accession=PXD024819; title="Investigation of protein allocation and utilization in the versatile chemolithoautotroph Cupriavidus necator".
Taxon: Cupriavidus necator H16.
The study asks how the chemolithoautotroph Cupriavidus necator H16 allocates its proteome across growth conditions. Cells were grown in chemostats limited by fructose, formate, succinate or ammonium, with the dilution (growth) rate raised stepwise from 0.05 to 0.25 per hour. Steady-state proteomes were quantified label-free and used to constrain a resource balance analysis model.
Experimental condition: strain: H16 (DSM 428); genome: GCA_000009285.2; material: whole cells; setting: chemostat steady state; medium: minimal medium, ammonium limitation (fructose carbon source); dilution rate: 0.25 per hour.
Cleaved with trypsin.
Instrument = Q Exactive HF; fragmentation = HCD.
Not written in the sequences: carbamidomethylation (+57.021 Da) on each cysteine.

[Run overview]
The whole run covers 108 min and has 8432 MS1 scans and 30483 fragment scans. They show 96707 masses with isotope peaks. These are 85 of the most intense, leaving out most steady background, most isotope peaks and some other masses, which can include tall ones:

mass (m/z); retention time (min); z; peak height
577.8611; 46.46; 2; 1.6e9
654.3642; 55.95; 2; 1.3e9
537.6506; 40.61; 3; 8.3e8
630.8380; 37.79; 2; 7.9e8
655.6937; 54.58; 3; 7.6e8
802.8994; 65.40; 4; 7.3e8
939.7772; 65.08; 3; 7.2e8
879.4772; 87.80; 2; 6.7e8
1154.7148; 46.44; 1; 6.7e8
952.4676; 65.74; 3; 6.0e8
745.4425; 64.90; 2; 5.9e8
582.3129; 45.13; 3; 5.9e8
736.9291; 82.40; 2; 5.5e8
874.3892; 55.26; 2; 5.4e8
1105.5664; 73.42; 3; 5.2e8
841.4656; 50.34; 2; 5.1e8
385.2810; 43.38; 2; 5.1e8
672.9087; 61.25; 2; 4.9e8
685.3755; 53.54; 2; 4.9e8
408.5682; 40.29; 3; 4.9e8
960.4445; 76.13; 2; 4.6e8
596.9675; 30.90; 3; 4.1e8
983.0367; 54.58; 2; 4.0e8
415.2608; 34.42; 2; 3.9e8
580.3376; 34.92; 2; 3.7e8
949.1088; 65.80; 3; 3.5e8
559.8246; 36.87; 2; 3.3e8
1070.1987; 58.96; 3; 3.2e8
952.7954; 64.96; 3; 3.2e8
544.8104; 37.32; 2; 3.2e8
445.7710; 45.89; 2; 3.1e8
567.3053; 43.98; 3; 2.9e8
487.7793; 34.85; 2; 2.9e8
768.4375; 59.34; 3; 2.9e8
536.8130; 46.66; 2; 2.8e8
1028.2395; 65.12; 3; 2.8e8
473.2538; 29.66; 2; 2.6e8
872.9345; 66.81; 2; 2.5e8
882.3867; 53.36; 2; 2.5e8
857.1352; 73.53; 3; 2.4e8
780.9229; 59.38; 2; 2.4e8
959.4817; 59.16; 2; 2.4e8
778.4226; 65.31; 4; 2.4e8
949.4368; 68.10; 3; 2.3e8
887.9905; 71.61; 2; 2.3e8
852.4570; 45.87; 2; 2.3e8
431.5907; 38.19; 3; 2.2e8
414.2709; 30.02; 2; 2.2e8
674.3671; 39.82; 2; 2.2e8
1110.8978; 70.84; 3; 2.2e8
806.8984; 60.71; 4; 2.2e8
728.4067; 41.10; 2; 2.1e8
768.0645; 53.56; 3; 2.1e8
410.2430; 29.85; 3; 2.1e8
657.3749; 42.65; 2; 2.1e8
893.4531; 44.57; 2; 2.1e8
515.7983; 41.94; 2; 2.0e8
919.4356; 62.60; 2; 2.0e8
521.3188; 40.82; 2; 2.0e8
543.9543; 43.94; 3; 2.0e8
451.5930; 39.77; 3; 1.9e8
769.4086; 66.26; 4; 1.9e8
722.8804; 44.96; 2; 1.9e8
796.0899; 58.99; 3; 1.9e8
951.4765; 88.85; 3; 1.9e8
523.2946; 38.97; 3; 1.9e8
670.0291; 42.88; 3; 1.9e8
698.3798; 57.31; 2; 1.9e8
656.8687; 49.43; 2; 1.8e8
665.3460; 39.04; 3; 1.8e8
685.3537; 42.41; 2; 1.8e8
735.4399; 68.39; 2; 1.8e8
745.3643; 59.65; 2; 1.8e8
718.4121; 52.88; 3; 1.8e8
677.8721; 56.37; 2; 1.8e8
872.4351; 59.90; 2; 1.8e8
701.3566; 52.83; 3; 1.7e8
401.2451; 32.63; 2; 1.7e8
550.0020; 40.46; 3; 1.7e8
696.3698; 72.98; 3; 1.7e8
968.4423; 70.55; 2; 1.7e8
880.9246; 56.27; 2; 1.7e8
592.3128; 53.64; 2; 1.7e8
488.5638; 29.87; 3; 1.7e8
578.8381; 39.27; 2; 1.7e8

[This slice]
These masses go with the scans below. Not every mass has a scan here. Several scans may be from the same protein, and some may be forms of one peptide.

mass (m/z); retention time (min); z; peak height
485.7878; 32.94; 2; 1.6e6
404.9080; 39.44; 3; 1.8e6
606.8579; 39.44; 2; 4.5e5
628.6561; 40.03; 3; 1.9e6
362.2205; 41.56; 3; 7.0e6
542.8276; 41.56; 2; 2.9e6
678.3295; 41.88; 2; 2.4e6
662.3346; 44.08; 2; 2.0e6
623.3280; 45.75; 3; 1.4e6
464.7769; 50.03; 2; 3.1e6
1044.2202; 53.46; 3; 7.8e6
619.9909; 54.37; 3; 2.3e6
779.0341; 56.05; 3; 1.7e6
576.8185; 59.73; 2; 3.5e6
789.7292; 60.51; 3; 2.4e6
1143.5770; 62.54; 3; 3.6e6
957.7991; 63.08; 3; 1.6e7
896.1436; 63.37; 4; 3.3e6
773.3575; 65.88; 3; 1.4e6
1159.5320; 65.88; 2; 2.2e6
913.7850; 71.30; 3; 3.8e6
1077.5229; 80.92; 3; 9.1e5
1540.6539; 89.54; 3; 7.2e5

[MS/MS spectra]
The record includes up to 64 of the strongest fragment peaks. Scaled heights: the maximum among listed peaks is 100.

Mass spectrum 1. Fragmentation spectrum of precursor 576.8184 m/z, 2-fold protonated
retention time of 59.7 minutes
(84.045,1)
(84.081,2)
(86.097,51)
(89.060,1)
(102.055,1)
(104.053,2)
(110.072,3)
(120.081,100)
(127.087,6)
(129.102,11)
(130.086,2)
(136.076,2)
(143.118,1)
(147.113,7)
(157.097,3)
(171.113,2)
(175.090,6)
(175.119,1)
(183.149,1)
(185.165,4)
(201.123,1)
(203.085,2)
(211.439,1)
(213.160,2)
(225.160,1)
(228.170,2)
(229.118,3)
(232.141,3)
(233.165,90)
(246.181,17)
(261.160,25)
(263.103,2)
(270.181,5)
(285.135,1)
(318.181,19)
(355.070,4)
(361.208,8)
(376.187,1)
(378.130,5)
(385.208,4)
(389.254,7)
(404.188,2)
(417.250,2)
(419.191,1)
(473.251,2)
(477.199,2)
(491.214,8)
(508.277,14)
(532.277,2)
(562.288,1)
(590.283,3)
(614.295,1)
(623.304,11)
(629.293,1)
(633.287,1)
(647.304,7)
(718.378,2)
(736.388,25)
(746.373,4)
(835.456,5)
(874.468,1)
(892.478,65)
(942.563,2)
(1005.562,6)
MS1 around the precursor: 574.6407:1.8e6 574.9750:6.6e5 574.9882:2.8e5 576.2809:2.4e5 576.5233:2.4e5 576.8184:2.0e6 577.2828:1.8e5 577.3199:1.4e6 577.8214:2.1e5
Peptide call: FLGVLDFDVK, 99%
Protein: 5'-Nucleotidase/2',3'-cyclic phosphodiesterase or related esterase (soxB, Q0K5V0)
Peak labels:
- y1, 147.113
- y2, 246.181
- y3, 361.208
- y4, 508.277
- y5, 623.304
- y6, 736.388
- y7, 835.456
- y8, 892.478
- y9, 1005.562
- b2, 261.160
- b3, 318.181
- b4, 417.250
- y1-H2O, 129.102
- y1-NH3, 130.086
- y2-H2O, 228.170
- y6-H2O, 718.378
- y8-H2O, 874.468
- a2, 233.165
- a4, 389.254
- internal-LG-CO, 143.118
- internal-GV, 157.097
- internal-LG, 171.113
- internal-VL-CO, 185.165
- internal-LD-CO, 201.123
- internal-VL, 213.160
- internal-LD, 229.118
- internal-DF, 263.103
- internal-LGV, 270.181
- internal-LDF, 376.187
- internal-DFD, 378.130
- internal-GVLD, 385.208
- internal-DFDV, 477.199
- internal-LDFD, 491.214
- immonium K-NH3, 84.081
- immonium L/I, 86.097
- immonium F, 120.081

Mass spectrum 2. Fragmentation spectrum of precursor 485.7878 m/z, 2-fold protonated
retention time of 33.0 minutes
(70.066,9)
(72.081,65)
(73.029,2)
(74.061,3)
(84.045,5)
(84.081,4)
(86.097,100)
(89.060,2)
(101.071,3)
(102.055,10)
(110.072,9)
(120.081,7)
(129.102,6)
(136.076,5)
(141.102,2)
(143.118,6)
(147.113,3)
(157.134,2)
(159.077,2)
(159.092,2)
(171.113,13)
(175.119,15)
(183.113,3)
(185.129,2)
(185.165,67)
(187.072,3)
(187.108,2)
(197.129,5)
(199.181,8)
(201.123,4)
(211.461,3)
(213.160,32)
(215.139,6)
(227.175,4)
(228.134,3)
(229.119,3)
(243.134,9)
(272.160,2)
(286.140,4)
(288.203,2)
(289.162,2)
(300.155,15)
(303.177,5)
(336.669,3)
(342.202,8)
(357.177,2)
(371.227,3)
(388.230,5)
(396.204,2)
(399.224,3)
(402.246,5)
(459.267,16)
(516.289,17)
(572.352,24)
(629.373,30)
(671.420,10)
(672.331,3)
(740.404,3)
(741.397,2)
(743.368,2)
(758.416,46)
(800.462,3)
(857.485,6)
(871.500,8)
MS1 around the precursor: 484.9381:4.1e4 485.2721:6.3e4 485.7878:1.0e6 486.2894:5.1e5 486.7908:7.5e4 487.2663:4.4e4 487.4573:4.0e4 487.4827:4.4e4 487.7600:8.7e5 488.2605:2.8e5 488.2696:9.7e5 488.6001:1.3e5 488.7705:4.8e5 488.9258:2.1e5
Peptide call: LGEVLAVNR, 99%
Protein: 5'-Nucleotidase/2',3'-cyclic phosphodiesterase or related esterase (soxB, Q0K5V0)
Peak labels:
- y1, 175.119
- y2, 289.162
- y3, 388.230
- y4, 459.267
- y5, 572.352
- y6, 671.420
- y7, 800.462
- y8, 857.485
- b2, 171.113
- b3, 300.155
- b4, 399.224
- a2, 143.118
- a3, 272.160
- a4, 371.227
- internal-LA-CO, 157.134
- internal-GE-CO, 159.077
- internal-LA, 185.129
- internal-GE, 187.072
- internal-EV-CO, 201.123
- internal-EV, 229.119
- internal-GEV, 286.140
- immonium V, 72.081
- immonium E-H2O, 84.045
- immonium L/I, 86.097
- immonium E, 102.055
Likely co-fragmented peptide: VLELNVQR [z=2] - b2 213.160, y2 303.177, b3 342.202, y3 402.246, y4 516.289, y5 629.373, y6 758.416, y7 871.500

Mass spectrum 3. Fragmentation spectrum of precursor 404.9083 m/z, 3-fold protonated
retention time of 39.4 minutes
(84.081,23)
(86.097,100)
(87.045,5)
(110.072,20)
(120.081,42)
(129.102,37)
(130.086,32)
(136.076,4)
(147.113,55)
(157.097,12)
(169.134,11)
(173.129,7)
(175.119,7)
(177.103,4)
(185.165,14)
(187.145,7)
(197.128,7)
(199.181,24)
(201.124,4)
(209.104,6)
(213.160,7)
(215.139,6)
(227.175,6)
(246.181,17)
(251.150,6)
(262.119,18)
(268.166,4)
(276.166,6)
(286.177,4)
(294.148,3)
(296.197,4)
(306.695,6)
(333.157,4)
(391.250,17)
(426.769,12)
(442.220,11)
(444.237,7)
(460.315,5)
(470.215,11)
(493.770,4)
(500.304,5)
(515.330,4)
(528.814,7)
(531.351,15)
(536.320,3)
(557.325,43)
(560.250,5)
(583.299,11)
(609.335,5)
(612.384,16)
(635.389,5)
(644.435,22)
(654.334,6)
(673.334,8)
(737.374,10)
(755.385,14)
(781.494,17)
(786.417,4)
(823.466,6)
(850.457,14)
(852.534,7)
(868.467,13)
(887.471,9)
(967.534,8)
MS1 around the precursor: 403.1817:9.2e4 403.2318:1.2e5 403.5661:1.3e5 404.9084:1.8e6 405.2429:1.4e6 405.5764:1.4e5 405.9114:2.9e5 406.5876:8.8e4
Peptide call: VGGFAHLATLVK, 99%
Protein: 5'-Nucleotidase/2',3'-cyclic phosphodiesterase or related esterase (soxB, Q0K5V0)
Peak labels:
- y1, 147.113
- y2, 246.181
- y4, 460.315
- y5, 531.351
- y6, 644.435
- y7, 781.494
- y7++, 391.250
- y8, 852.534
- y8++, 426.769
- y9++, 500.304
- y10++, 528.814
- y11++, 557.325
- b2, 157.097
- b10, 967.534
- y1-NH3, 130.086
- a2, 129.102
- internal-LV-CO, 185.165
- internal-TL-CO, 187.145
- internal-TL-H2O, 197.128
- internal-AH, 209.104
- internal-LV, 213.160
- internal-TL, 215.139
- internal-HL, 251.150
- internal-GGF, 262.119
- internal-LAT-H2O, 268.166
- internal-LAT, 286.177
- internal-GGFA, 333.157
- immonium K-NH3, 84.081
- immonium L/I, 86.097
- immonium H, 110.072
- immonium F, 120.081
Likely co-fragmented peptide: ILVTLLHEM(ox)K [z=3] - b2 227.175, y2 294.148, y4 560.250, y5 673.334, y6 786.417, y7 887.471

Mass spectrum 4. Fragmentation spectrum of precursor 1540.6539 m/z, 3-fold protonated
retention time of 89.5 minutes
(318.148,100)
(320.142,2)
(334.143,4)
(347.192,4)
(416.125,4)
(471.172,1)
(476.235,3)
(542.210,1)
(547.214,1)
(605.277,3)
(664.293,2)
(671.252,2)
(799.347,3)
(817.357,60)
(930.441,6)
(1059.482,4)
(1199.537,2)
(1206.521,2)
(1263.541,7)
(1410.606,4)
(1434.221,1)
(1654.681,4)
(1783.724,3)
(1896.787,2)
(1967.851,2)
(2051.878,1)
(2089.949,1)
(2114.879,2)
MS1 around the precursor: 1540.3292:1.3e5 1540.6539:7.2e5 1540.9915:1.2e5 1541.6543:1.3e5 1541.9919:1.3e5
Peptide call: unassigned

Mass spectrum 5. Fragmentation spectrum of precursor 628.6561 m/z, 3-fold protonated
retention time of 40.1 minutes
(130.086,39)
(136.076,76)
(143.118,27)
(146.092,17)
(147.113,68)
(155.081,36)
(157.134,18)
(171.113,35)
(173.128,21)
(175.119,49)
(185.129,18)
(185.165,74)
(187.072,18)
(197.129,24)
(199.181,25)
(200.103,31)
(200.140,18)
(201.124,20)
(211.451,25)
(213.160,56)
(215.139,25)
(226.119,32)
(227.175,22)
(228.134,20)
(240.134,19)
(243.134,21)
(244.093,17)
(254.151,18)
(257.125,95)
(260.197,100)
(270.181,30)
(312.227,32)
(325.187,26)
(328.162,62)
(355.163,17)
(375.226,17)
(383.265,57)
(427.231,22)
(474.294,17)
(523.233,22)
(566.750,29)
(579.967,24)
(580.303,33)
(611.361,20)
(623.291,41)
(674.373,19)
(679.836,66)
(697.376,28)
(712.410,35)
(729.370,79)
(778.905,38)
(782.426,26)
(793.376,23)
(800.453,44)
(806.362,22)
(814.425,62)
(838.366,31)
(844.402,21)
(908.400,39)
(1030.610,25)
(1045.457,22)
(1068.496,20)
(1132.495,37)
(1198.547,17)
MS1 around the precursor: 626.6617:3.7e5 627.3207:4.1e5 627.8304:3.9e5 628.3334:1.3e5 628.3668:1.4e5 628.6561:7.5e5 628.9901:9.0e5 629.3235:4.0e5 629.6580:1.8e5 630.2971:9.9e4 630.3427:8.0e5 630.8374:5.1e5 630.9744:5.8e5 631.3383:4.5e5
Peptide call: GAQAVVLLSHN(deam)GM(ox)DVDLK, 99%
Protein: 5'-Nucleotidase/2',3'-cyclic phosphodiesterase or related esterase (soxB, Q0K5V0)
Peak labels:
- y1, 147.113
- y2, 260.197
- y3, 375.226
- y4, 474.294
- y7, 793.376
- y8, 908.400
- y9, 1045.457
- y9++, 523.233
- y10, 1132.495
- y10++, 566.750
- y11++, 623.291
- y12++, 679.836
- y13++, 729.370
- y14++, 778.905
- y15++, 814.425
- b3, 257.125
- b4, 328.162
- b5, 427.231
- y1-NH3, 130.086
- y8-CH4SO, 844.402
- y10-CH4SO, 1068.496
- y13-CH4SO++, 697.376
- y15-CH4SO++, 782.426
- internal-AV-CO, 143.118
- internal-AV, 171.113
- internal-LS-CO, 173.128
- internal-VL-CO, 185.165
- internal-LL-CO, 199.181
- internal-AQ, 200.103
- internal-LS, 201.124
- internal-VL, 213.160
- internal-LL, 227.175
- internal-AVV, 270.181
- internal-VVL, 312.227
- internal-AVVL, 383.265

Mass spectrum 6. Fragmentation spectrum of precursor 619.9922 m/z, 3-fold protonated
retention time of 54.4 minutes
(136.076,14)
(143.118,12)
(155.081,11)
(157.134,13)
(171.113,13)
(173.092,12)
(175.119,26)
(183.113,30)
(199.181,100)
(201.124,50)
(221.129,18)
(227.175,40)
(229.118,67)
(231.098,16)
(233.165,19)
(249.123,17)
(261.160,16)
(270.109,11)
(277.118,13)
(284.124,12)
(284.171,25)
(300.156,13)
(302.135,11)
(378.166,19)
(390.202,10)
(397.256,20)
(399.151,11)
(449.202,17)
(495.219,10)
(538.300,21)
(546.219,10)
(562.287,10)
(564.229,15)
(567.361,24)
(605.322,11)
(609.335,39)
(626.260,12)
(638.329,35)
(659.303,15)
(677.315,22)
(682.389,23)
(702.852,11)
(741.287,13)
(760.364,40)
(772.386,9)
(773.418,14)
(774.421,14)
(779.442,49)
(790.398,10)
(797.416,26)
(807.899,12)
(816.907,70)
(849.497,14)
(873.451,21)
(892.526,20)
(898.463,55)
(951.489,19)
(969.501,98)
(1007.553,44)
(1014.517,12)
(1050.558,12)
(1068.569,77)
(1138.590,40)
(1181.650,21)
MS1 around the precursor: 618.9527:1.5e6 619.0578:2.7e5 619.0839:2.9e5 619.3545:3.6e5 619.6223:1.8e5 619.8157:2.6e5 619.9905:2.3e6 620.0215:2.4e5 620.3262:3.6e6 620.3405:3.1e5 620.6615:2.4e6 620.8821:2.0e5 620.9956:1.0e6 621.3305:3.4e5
Peptide call: LDATEFIVATDN(deam)GILHK, 99%
Protein: Quinolinate synthase (nadA, Q0K7A8)
Peak labels:
- y2, 284.171
- y3, 397.256
- y5, 567.361
- y6, 682.389
- y7, 797.416
- y8, 898.463
- y9, 969.501
- y10, 1068.569
- y11, 1181.650
- b2, 229.118
- b3, 300.156
- b6, 677.315
- b7, 790.398
- y7-H2O++, 390.202
- y9-H2O, 951.489
- y10-H2O, 1050.558
- b6-H2O, 659.303
- b7-H2O, 772.386
- a2, 201.124
- internal-ATE-H2O, 284.124
- internal-ATE, 302.135
- internal-TEF, 378.166
- internal-ATEF, 449.202

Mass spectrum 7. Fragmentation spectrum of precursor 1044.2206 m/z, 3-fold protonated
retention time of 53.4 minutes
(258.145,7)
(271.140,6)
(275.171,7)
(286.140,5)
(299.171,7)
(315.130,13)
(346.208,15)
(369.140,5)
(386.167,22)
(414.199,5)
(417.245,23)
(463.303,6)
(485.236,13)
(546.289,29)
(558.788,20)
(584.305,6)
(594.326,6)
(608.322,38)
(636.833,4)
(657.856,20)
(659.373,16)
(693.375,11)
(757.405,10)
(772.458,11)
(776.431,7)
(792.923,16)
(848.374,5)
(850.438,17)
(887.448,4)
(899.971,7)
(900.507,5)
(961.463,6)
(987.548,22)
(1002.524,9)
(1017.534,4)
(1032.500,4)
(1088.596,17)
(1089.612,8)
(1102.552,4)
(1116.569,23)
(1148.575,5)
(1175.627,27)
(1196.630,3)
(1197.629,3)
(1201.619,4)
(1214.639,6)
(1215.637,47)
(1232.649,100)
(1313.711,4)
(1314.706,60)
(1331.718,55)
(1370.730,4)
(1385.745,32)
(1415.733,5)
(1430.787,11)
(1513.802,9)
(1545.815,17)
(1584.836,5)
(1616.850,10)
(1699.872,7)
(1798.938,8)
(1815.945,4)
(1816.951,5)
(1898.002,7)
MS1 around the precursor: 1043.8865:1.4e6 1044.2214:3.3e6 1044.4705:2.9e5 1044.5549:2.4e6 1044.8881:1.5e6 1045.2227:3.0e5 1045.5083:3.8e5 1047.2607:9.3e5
Peptide call: ILVHPESPENVVAQADVVGSTSQLIEAAQK at M+1, 99%
Protein: Quinolinate synthase (nadA, Q0K7A8)
Peak labels:
- y2, 275.171
- y3, 346.208
- y4, 417.245
- y5, 546.289
- y6, 659.373
- y7, 772.458
- y8, 900.507
- y9, 987.548
- y10, 1088.596
- y11, 1175.627
- y12, 1232.649
- y13, 1331.718
- y14, 1430.787
- y15, 1545.815
- y16, 1616.850
- y18, 1815.945
- b4, 463.303
- b7, 776.431
- b9, 1002.524
- b10, 1116.569
- b10++, 558.788
- b11, 1215.637
- b11++, 608.322
- b12, 1314.706
- b12++, 657.856
- b13, 1385.745
- b13++, 693.375
- b14, 1513.802
- b14++, 757.405
- b15, 1584.836
- b15++, 792.923
- b16, 1699.872
- b16++, 850.438
- b17, 1798.938
- b17++, 899.971
- b18, 1898.002
- y2-NH3, 258.145
- y12-H2O, 1214.639
- y13-H2O, 1313.711
- b11-H2O, 1197.629
- internal-AQA, 271.140
- internal-ADV, 286.140
- internal-VAQ, 299.171
- internal-QAD, 315.130
- internal-AQAD, 386.167
- internal-QADV, 414.199
- y18 M+1, 1816.951

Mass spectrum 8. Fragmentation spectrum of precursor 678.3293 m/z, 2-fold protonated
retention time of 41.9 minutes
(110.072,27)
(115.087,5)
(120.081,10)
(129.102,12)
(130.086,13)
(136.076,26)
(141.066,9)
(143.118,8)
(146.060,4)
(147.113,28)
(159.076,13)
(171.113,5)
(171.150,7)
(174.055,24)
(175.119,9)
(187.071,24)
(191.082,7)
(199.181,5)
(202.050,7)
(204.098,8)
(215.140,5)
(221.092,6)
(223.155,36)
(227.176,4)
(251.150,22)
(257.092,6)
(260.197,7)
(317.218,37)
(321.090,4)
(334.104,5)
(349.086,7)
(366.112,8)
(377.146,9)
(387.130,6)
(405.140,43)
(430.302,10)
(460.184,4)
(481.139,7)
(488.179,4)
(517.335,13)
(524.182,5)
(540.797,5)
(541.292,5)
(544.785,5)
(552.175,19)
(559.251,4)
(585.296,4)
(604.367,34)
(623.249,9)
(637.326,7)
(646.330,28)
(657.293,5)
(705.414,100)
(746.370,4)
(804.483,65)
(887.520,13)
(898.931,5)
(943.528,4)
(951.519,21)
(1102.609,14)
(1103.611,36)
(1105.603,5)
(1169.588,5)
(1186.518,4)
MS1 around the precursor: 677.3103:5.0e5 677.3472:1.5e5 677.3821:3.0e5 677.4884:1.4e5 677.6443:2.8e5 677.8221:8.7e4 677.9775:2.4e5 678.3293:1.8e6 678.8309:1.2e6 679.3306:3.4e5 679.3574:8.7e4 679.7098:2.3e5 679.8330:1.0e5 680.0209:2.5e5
Peptide call: ADW(diox)M(ox)VTSSIGLK, 90%
Protein: Quinolinate synthase (nadA, Q0K7A8)
Peak labels:
- y1, 147.113
- y2, 260.197
- y3, 317.218
- y4, 430.302
- y5, 517.335
- y6, 604.367
- y7, 705.414
- y8, 804.483
- y9, 951.519
- y10, 1169.588
- y10++, 585.296
- b2, 187.071
- b3, 405.140
- b4, 552.175
- y1-H2O, 129.102
- y1-NH3, 130.086
- y9-CH4SO, 887.520
- b3-H2O, 387.130
- b4-CH4SO, 488.179
- a2, 159.076
- a3, 377.146
- a4, 524.182
- precursor-CH4SO++, 646.330
- internal-IG-CO, 143.118
- internal-IG, 171.113
- internal-DW(diox), 334.104
- internal-W(diox)M(ox), 366.112
- internal-DW(diox)M(ox), 481.139

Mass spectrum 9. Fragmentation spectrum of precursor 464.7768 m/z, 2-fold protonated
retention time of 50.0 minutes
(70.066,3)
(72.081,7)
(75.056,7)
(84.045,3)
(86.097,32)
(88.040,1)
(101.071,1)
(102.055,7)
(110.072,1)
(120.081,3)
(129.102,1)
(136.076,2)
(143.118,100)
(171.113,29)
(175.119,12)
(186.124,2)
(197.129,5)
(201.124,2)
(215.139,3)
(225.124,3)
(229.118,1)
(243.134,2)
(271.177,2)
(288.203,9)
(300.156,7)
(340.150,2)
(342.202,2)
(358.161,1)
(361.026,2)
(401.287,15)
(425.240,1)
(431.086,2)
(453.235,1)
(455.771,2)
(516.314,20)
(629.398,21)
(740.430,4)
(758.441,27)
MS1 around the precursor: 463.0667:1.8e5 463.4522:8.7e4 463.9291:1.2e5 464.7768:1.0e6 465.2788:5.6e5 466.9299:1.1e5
Peptide call: GIELDLLR, 99%
Protein: Quinolinate synthase (nadA, Q0K7A8)
Peak labels:
- y1, 175.119
- y2, 288.203
- y3, 401.287
- y4, 516.314
- y5, 629.398
- y6, 758.441
- b2, 171.113
- b3, 300.156
- y2-NH3, 271.177
- y6-H2O, 740.430
- a2, 143.118
- precursor-H2O++, 455.771
- internal-LD-CO, 201.124
- internal-IE-CO, 215.139
- internal-IE-H2O, 225.124
- internal-LD, 229.118
- internal-IE, 243.134
- internal-ELD-H2O, 340.150
- internal-LDL, 342.202
- internal-ELD, 358.161
- immonium E-H2O, 84.045
- immonium L/I, 86.097
- immonium D, 88.040
- immonium E, 102.055

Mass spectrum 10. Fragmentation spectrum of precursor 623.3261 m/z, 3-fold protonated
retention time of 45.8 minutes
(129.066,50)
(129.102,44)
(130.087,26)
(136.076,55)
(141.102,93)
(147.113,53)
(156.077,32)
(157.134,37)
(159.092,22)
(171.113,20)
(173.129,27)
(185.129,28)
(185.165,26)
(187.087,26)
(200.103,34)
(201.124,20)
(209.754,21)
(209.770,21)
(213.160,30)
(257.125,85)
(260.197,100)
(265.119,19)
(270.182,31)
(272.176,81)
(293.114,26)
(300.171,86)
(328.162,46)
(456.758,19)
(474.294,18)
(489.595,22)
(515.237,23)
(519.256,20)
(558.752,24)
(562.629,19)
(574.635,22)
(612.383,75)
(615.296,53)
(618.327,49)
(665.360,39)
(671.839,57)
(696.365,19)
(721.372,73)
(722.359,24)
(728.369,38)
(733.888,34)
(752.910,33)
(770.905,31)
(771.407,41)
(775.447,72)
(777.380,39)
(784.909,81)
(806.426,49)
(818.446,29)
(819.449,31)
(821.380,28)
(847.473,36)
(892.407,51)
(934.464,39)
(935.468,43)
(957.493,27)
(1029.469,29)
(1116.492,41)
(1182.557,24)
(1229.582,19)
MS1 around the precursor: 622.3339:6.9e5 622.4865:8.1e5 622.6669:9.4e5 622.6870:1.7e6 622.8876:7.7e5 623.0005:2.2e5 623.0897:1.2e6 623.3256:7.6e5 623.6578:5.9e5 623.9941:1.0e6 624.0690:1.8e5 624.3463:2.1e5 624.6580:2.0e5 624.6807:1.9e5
Relative to scan 5, the neutral mass is about 15.99 Da lighter. Shared peaks include scan 5's b3, b4, y1, y2 and y4. Shifted by that mass, divided by the ion's charge: scan 5's y7 to 777.380, y8 to 892.407, y9 to 1029.469, y9++ to 515.237, y10 to 1116.492.
Peptide call: GAQAVVLLSHN(deam)GMDVDLK, 99%
Protein: 5'-Nucleotidase/2',3'-cyclic phosphodiesterase or related esterase (soxB, Q0K5V0)
Peak labels:
- y1, 147.113
- y2, 260.197
- y4, 474.294
- y7, 777.380
- y8, 892.407
- y9, 1029.469
- y9++, 515.237
- y10, 1116.492
- y10++, 558.752
- y11, 1229.582
- y11++, 615.296
- y12++, 671.839
- y13++, 721.372
- y14++, 770.905
- y15++, 806.426
- b2, 129.066
- b3, 257.125
- b4, 328.162
- y1-H2O, 129.102
- y1-NH3, 130.087
- internal-AVV, 270.182
- y14++ M+1, 771.407

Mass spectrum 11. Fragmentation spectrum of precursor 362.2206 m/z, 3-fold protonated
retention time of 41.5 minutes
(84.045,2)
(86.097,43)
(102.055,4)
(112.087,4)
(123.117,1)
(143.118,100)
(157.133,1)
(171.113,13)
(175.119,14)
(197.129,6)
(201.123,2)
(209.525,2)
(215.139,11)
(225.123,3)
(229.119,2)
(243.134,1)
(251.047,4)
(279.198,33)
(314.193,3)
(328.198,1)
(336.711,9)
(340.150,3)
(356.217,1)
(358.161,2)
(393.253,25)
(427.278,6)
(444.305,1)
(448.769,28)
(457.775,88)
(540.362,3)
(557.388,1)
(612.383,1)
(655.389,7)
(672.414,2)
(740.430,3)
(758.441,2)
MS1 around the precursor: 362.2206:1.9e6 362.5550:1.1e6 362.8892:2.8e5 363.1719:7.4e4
Compared with scan 9, the neutral mass is about 156.10 Da heavier. Recurring here: scan 9's b2 and y1. Shifted by that mass: scan 9's y2 to 444.305 (y3 here), y3 to 557.388 (y4 here), y4 to 672.414 (y5 here).
Peptide call: GIELDLLRR, 99%
Protein: Quinolinate synthase (nadA, Q0K7A8)
Peak labels:
- y1, 175.119
- y3, 444.305
- y4, 557.388
- y4++, 279.198
- y5, 672.414
- y5++, 336.711
- y6++, 393.253
- y7++, 457.775
- b2, 171.113
- y2-NH3, 314.193
- y3-NH3, 427.278
- y4-NH3, 540.362
- y5-NH3, 655.389
- y5-NH3++, 328.198
- y7-H2O++, 448.769
- a2, 143.118
- precursor-H2O+++, 356.217
- internal-LD-CO, 201.123
- internal-IE-CO, 215.139
- internal-IE-H2O, 225.123
- internal-LD, 229.119
- internal-IE, 243.134
- internal-ELD-H2O, 340.150
- internal-ELD, 358.161
- immonium E-H2O, 84.045
- immonium L/I, 86.097
- immonium E, 102.055
- immonium R-NH3, 112.087

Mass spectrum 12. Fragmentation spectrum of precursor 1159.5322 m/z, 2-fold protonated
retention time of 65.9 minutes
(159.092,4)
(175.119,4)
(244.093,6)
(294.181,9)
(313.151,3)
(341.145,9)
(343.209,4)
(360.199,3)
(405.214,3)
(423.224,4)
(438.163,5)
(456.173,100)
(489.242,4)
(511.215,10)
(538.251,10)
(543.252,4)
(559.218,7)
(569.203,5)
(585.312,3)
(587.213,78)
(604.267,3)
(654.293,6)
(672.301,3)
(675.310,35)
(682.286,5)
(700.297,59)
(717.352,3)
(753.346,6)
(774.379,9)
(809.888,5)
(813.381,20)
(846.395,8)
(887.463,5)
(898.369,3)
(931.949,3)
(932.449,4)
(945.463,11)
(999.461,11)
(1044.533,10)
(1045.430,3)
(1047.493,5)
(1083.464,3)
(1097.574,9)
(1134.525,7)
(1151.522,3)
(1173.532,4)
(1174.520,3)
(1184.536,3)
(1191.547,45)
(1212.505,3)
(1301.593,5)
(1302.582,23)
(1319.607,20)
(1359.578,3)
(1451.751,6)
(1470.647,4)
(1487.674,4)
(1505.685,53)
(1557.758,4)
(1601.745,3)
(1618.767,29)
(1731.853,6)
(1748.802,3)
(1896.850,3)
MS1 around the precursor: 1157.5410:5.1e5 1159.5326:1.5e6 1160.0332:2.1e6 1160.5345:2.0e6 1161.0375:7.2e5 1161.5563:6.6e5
Peptide call: (pyro)-QTGADMLLWQGSCLVHDEFK, 99%
Protein: Quinolinate synthase (nadA, Q0K7A8)
Peak labels:
- y2, 294.181
- y3, 423.224
- y4, 538.251
- y5, 675.310
- y6, 774.379
- y7, 887.463
- y8, 1047.493
- y9, 1134.525
- y10, 1191.547
- y11, 1319.607
- y12, 1505.685
- y12++, 753.346
- y13, 1618.767
- y13++, 809.888
- y14, 1731.853
- y15++, 931.949
- b4, 341.145
- b5, 456.173
- b6, 587.213
- b7, 700.297
- b8, 813.381
- b9, 999.461
- b11, 1184.536
- y3-H2O, 405.214
- y10-H2O, 1173.532
- y10-NH3, 1174.520
- y11-H2O, 1301.593
- y11-NH3, 1302.582
- y12-H2O, 1487.674
- y13-NH3, 1601.745
- b5-H2O, 438.163
- b6-H2O, 569.203
- b7-H2O, 682.286
- a4, 313.151
- a6, 559.218
- a7, 672.301
- internal-GAD, 244.093
- immonium W, 159.092
- y15++ M+1, 932.449

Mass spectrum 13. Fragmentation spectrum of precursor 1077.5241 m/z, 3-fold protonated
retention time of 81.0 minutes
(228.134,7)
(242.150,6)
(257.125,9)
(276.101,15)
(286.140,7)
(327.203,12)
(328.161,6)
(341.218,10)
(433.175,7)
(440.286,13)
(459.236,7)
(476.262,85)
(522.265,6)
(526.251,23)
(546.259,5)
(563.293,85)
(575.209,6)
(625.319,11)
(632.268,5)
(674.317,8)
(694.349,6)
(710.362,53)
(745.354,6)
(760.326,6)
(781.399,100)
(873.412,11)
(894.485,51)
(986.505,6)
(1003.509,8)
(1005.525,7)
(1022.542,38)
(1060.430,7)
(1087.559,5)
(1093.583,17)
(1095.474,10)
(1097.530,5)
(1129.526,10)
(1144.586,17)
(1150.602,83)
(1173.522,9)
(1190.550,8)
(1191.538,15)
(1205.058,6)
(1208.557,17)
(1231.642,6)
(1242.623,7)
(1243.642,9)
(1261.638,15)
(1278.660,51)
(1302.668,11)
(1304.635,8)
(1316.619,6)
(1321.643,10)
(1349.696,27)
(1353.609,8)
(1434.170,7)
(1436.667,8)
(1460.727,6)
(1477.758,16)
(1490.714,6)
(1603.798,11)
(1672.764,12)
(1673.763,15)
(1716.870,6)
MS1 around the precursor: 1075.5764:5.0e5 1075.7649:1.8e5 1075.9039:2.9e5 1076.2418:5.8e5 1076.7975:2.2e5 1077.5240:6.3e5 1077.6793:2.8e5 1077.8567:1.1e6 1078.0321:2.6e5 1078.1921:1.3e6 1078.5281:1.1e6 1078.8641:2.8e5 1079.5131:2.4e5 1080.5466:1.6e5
Peptide call: GNFN(deam)GTFDQLILDGLM(ox)QAQGAQIAFSPGFR, 80%; else GN(deam)FNGTFDQLILDGLM(ox)QAQGAQIAFSPGFR, 15%
The site of the modification is ambiguous.
Protein: 5'-Nucleotidase/2',3'-cyclic phosphodiesterase or related esterase (soxB, Q0K5V0)
Peak labels (top candidate):
- y4, 476.262
- y5, 563.293
- y6, 710.362
- y7, 781.399
- y8, 894.485
- y9, 1022.542
- y10, 1093.583
- y11, 1150.602
- y12, 1278.660
- y13, 1349.696
- y14, 1477.758
- b10, 1095.474
- b11, 1208.557
- b12, 1321.643
- b13, 1436.667
- y4-NH3, 459.236
- y9-NH3, 1005.525
- y12-NH3, 1261.638
- y14-NH3, 1460.727
- b6-NH3, 575.209
- b11-H2O, 1190.550
- b11-NH3, 1191.538
- internal-QL, 242.150
- internal-AQG, 257.125
- internal-M(ox)Q, 276.101
- internal-LDG, 286.140
- internal-QAQ, 328.161
- internal-DGLM(ox), 433.175

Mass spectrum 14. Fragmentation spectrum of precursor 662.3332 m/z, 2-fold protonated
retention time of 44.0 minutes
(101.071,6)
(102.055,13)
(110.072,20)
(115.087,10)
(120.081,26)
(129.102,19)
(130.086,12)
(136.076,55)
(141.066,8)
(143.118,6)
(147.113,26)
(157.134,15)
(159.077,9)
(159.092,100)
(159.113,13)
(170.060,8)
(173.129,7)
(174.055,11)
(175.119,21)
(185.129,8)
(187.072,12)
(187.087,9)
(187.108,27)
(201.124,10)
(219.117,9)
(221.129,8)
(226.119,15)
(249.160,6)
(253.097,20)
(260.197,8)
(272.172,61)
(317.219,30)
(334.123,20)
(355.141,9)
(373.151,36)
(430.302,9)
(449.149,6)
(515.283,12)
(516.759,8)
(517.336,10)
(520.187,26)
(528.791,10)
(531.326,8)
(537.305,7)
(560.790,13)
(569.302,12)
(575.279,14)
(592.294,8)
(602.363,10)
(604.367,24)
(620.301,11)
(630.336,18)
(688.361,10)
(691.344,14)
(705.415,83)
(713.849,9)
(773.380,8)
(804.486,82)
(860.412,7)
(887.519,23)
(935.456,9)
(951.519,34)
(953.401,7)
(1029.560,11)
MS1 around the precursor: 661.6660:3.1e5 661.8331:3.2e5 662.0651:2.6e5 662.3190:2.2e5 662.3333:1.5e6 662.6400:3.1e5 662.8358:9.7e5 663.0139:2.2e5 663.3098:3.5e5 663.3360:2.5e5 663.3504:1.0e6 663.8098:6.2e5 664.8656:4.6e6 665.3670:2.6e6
Compared with scan 8, this peptide measures about 31.99 Da lighter. Shared peaks include scan 8's y2, y3, y4, y5, y6, y7, y8 and y9. Moved by the same mass, divided by the ion's charge: that scan's b3 to 373.151, b4 to 520.187, y10++ to 569.302.
Peptide call: ADWM(ox)VTSSIGLK, 99%
Protein: Quinolinate synthase (nadA, Q0K7A8)
Peak labels:
- y1, 147.113
- y2, 260.197
- y3, 317.219
- y4, 430.302
- y5, 517.336
- y6, 604.367
- y7, 705.415
- y8, 804.486
- y9, 951.519
- y10++, 569.302
- b2, 187.072
- b3, 373.151
- b4, 520.187
- y1-H2O, 129.102
- y1-NH3, 130.086
- y9-CH4SO, 887.519
- y10-CH4SO++, 537.305
- y10-NH3++, 560.790
- b3-H2O, 355.141
- a2, 159.077
- precursor-CH4SO++, 630.336
- internal-VT-CO, 173.129
- internal-VT, 201.124
- internal-WM(ox), 334.123
- internal-DWM(ox), 449.149
- immonium W, 159.092

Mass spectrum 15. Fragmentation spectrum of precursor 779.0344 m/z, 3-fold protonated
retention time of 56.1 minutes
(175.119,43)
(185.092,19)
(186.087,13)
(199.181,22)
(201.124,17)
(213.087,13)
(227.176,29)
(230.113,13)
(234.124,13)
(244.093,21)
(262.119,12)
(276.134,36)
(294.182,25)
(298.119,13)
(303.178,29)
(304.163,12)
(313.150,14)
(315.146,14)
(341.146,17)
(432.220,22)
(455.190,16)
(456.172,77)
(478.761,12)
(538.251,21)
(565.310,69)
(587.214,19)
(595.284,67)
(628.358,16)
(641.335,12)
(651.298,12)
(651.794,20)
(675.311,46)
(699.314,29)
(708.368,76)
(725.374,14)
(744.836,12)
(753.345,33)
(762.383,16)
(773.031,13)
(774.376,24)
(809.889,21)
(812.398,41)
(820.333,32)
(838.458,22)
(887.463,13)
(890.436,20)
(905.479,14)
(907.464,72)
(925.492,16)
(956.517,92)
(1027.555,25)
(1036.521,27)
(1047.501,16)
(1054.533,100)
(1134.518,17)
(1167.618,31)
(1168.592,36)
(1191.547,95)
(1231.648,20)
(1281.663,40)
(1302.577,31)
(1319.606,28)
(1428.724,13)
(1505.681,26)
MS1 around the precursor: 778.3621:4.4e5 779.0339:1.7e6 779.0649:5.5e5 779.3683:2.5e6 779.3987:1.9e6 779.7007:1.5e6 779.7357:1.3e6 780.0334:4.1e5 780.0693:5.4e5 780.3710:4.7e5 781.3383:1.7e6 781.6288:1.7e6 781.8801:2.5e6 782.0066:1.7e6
Against scan 12, this peptide measures about 17.03 Da heavier. Shared peaks include scan 12's y7, y8, y9, y10, y11, y12, y12++ and y13++.
Peptide call: QTGADMLLWQGSCLVHDEFK, 99%
Protein: Quinolinate synthase (nadA, Q0K7A8)
Peak labels:
- y2, 294.182
- y4, 538.251
- y5, 675.311
- y6, 774.376
- y7, 887.463
- y8, 1047.501
- y9, 1134.518
- y10, 1191.547
- y11, 1319.606
- y12, 1505.681
- y12++, 753.345
- y13++, 809.889
- b2, 230.113
- y11-NH3, 1302.577
- y11-H2O++, 651.298
- y11-NH3++, 651.794
- y12-NH3++, 744.836
- b2-NH3, 213.087
- b4-NH3, 341.146
- b5-H2O, 455.190
- b5-NH3, 456.172
- b6-NH3, 587.214
- b7-H2O, 699.314
- b8-H2O, 812.398
- precursor-H2O+++, 773.031
- internal-GAD, 244.093
Likely co-fragmented peptide: AGFQAIHLSEINFQALYEQR [z=3] - y1 175.119, b3 276.134, y2 303.178, y3 432.220, y4 595.284, y5 708.368, b7 725.374, b8 838.458, y7 907.464, b9 925.492, b10 1054.533, b11 1167.618, b12 1281.663, b13 1428.724

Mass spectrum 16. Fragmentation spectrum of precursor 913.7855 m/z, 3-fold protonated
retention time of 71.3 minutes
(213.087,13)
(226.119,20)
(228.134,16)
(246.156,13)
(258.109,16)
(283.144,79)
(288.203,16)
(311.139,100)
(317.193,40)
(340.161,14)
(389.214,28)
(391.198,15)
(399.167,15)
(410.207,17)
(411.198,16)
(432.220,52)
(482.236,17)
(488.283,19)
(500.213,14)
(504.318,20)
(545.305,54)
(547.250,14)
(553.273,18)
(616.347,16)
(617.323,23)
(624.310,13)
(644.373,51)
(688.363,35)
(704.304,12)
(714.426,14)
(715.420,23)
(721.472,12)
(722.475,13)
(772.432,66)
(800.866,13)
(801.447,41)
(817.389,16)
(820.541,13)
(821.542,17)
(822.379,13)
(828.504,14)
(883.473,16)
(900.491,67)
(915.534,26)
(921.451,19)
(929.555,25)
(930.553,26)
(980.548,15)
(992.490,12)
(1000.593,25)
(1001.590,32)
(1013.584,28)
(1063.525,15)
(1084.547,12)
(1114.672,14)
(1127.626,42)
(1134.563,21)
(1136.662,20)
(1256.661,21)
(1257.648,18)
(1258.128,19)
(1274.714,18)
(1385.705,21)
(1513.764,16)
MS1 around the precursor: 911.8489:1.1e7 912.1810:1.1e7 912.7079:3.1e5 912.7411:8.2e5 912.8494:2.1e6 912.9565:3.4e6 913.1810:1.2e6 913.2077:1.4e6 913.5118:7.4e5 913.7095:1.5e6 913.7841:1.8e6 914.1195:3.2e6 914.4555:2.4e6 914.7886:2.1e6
Peptide call: YFVPDWTFGIQEENLQQVIDAAR, 99%
Protein: 5'-Nucleotidase/2',3'-cyclic phosphodiesterase or related esterase (soxB, Q0K5V0)
Peak labels:
- y2, 246.156
- y3, 317.193
- y4, 432.220
- y5, 545.305
- y6, 644.373
- y7, 772.432
- y8, 900.491
- y9, 1013.584
- y10, 1127.626
- y11, 1256.661
- y12, 1385.705
- y13, 1513.764
- b2, 311.139
- b3, 410.207
- a2, 283.144
- internal-PD, 213.087
- internal-NL, 228.134
- internal-QE, 258.109
- internal-PDW, 399.167
- internal-PDWT, 500.213
- internal-PDWTFG, 704.304

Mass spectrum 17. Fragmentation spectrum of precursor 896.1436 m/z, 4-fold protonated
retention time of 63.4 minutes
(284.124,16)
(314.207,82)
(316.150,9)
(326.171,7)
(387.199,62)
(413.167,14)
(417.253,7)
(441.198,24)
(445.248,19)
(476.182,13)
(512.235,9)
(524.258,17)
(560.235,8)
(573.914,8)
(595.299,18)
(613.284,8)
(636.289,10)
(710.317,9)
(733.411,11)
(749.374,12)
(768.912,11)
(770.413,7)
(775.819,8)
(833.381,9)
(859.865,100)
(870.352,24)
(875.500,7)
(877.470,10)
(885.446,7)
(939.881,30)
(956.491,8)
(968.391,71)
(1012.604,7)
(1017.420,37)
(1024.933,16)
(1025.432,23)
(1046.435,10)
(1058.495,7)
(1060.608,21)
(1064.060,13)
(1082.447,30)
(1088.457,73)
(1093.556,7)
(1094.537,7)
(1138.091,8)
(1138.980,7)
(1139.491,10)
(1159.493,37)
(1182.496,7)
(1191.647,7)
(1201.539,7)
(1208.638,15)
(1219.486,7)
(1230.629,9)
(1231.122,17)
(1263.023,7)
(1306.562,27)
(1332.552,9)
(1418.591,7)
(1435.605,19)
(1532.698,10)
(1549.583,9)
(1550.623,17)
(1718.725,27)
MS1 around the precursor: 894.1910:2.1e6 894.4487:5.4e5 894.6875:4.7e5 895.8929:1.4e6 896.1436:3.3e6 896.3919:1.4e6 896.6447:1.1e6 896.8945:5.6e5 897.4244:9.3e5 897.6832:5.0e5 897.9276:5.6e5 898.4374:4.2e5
Peptide call: TVLMPDLDATCSLDLGCPADEFAAFCDAHPDR at M+1, 99%
Protein: Quinolinate synthase (nadA, Q0K7A8)
Peak labels:
- y3, 387.199
- y4, 524.258
- y5, 595.299
- y6, 710.317
- y7, 870.352
- y8, 1017.420
- y9, 1088.457
- y10, 1159.493
- y11, 1306.562
- y12, 1435.605
- y13, 1550.623
- y13++, 775.819
- y15, 1718.725
- y15++, 859.865
- y16++, 939.881
- y17++, 968.391
- y18++, 1024.933
- y19++, 1082.447
- y20++, 1138.980
- y21++, 1182.496
- b3, 314.207
- b4, 445.248
- b7, 770.413
- b8, 885.446
- b14, 1532.698
- y12-NH3, 1418.591
- a4, 417.253
- internal-PAD, 284.124
- internal-SLD, 316.150
- internal-PDL, 326.171
- internal-PADE, 413.167
- internal-PDLD, 441.198
- internal-CSLD, 476.182
- internal-PDLDA, 512.235
- internal-PADEF, 560.235
- internal-PDLDAT, 613.284
- y18++ M+1, 1025.432
- y20++ M+1, 1139.491

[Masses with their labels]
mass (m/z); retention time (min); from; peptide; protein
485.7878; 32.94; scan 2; LGEVLAVNR; soxB
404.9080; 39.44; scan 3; VGGFAHLATLVK; soxB
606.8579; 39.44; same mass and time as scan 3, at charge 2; VGGFAHLATLVK; soxB
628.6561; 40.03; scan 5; GAQAVVLLSHN(deam)GM(ox)DVDLK; soxB
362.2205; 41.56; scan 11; GIELDLLRR; nadA
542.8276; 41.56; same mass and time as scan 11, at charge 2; GIELDLLRR; nadA
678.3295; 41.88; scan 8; ADW(diox)M(ox)VTSSIGLK; nadA
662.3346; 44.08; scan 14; ADWM(ox)VTSSIGLK; nadA
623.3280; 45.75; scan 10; GAQAVVLLSHN(deam)GMDVDLK; soxB
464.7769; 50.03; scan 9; GIELDLLR; nadA
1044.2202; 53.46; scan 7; ILVHPESPENVVAQADVVGSTSQLIEAAQK at M+1; nadA
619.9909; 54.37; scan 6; LDATEFIVATDN(deam)GILHK; nadA
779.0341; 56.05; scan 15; QTGADMLLWQGSCLVHDEFK; nadA
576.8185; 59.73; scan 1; FLGVLDFDVK; soxB
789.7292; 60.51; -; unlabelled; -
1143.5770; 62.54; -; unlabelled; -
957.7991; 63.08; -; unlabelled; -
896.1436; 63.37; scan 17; TVLMPDLDATCSLDLGCPADEFAAFCDAHPDR at M+1; nadA
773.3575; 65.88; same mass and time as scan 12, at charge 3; (pyro)-QTGADMLLWQGSCLVHDEFK; nadA
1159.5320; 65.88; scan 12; (pyro)-QTGADMLLWQGSCLVHDEFK; nadA
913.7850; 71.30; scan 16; YFVPDWTFGIQEENLQQVIDAAR; soxB
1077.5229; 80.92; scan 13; GNFN(deam)GTFDQLILDGLM(ox)QAQGAQIAFSPGFR (site uncertain); soxB
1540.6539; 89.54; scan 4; unlabelled; -

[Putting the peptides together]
- Scans 1, 2, 3, 5, 10, 13 and 16: 6 peptides of 5'-Nucleotidase/2',3'-cyclic phosphodiesterase or related esterase (soxB, Q0K5V0). These scans cover residues 115-126, 242-264, 267-284, 328-337, 377-385 and 392-421 of its 573 residues.
- Scans 6, 7, 8, 9, 11, 12, 14, 15 and 17: 7 peptides of Quinolinate synthase (nadA, Q0K7A8). These scans cover residues 121-152, 168-179, 206-234 and 241-287 of its 384 residues.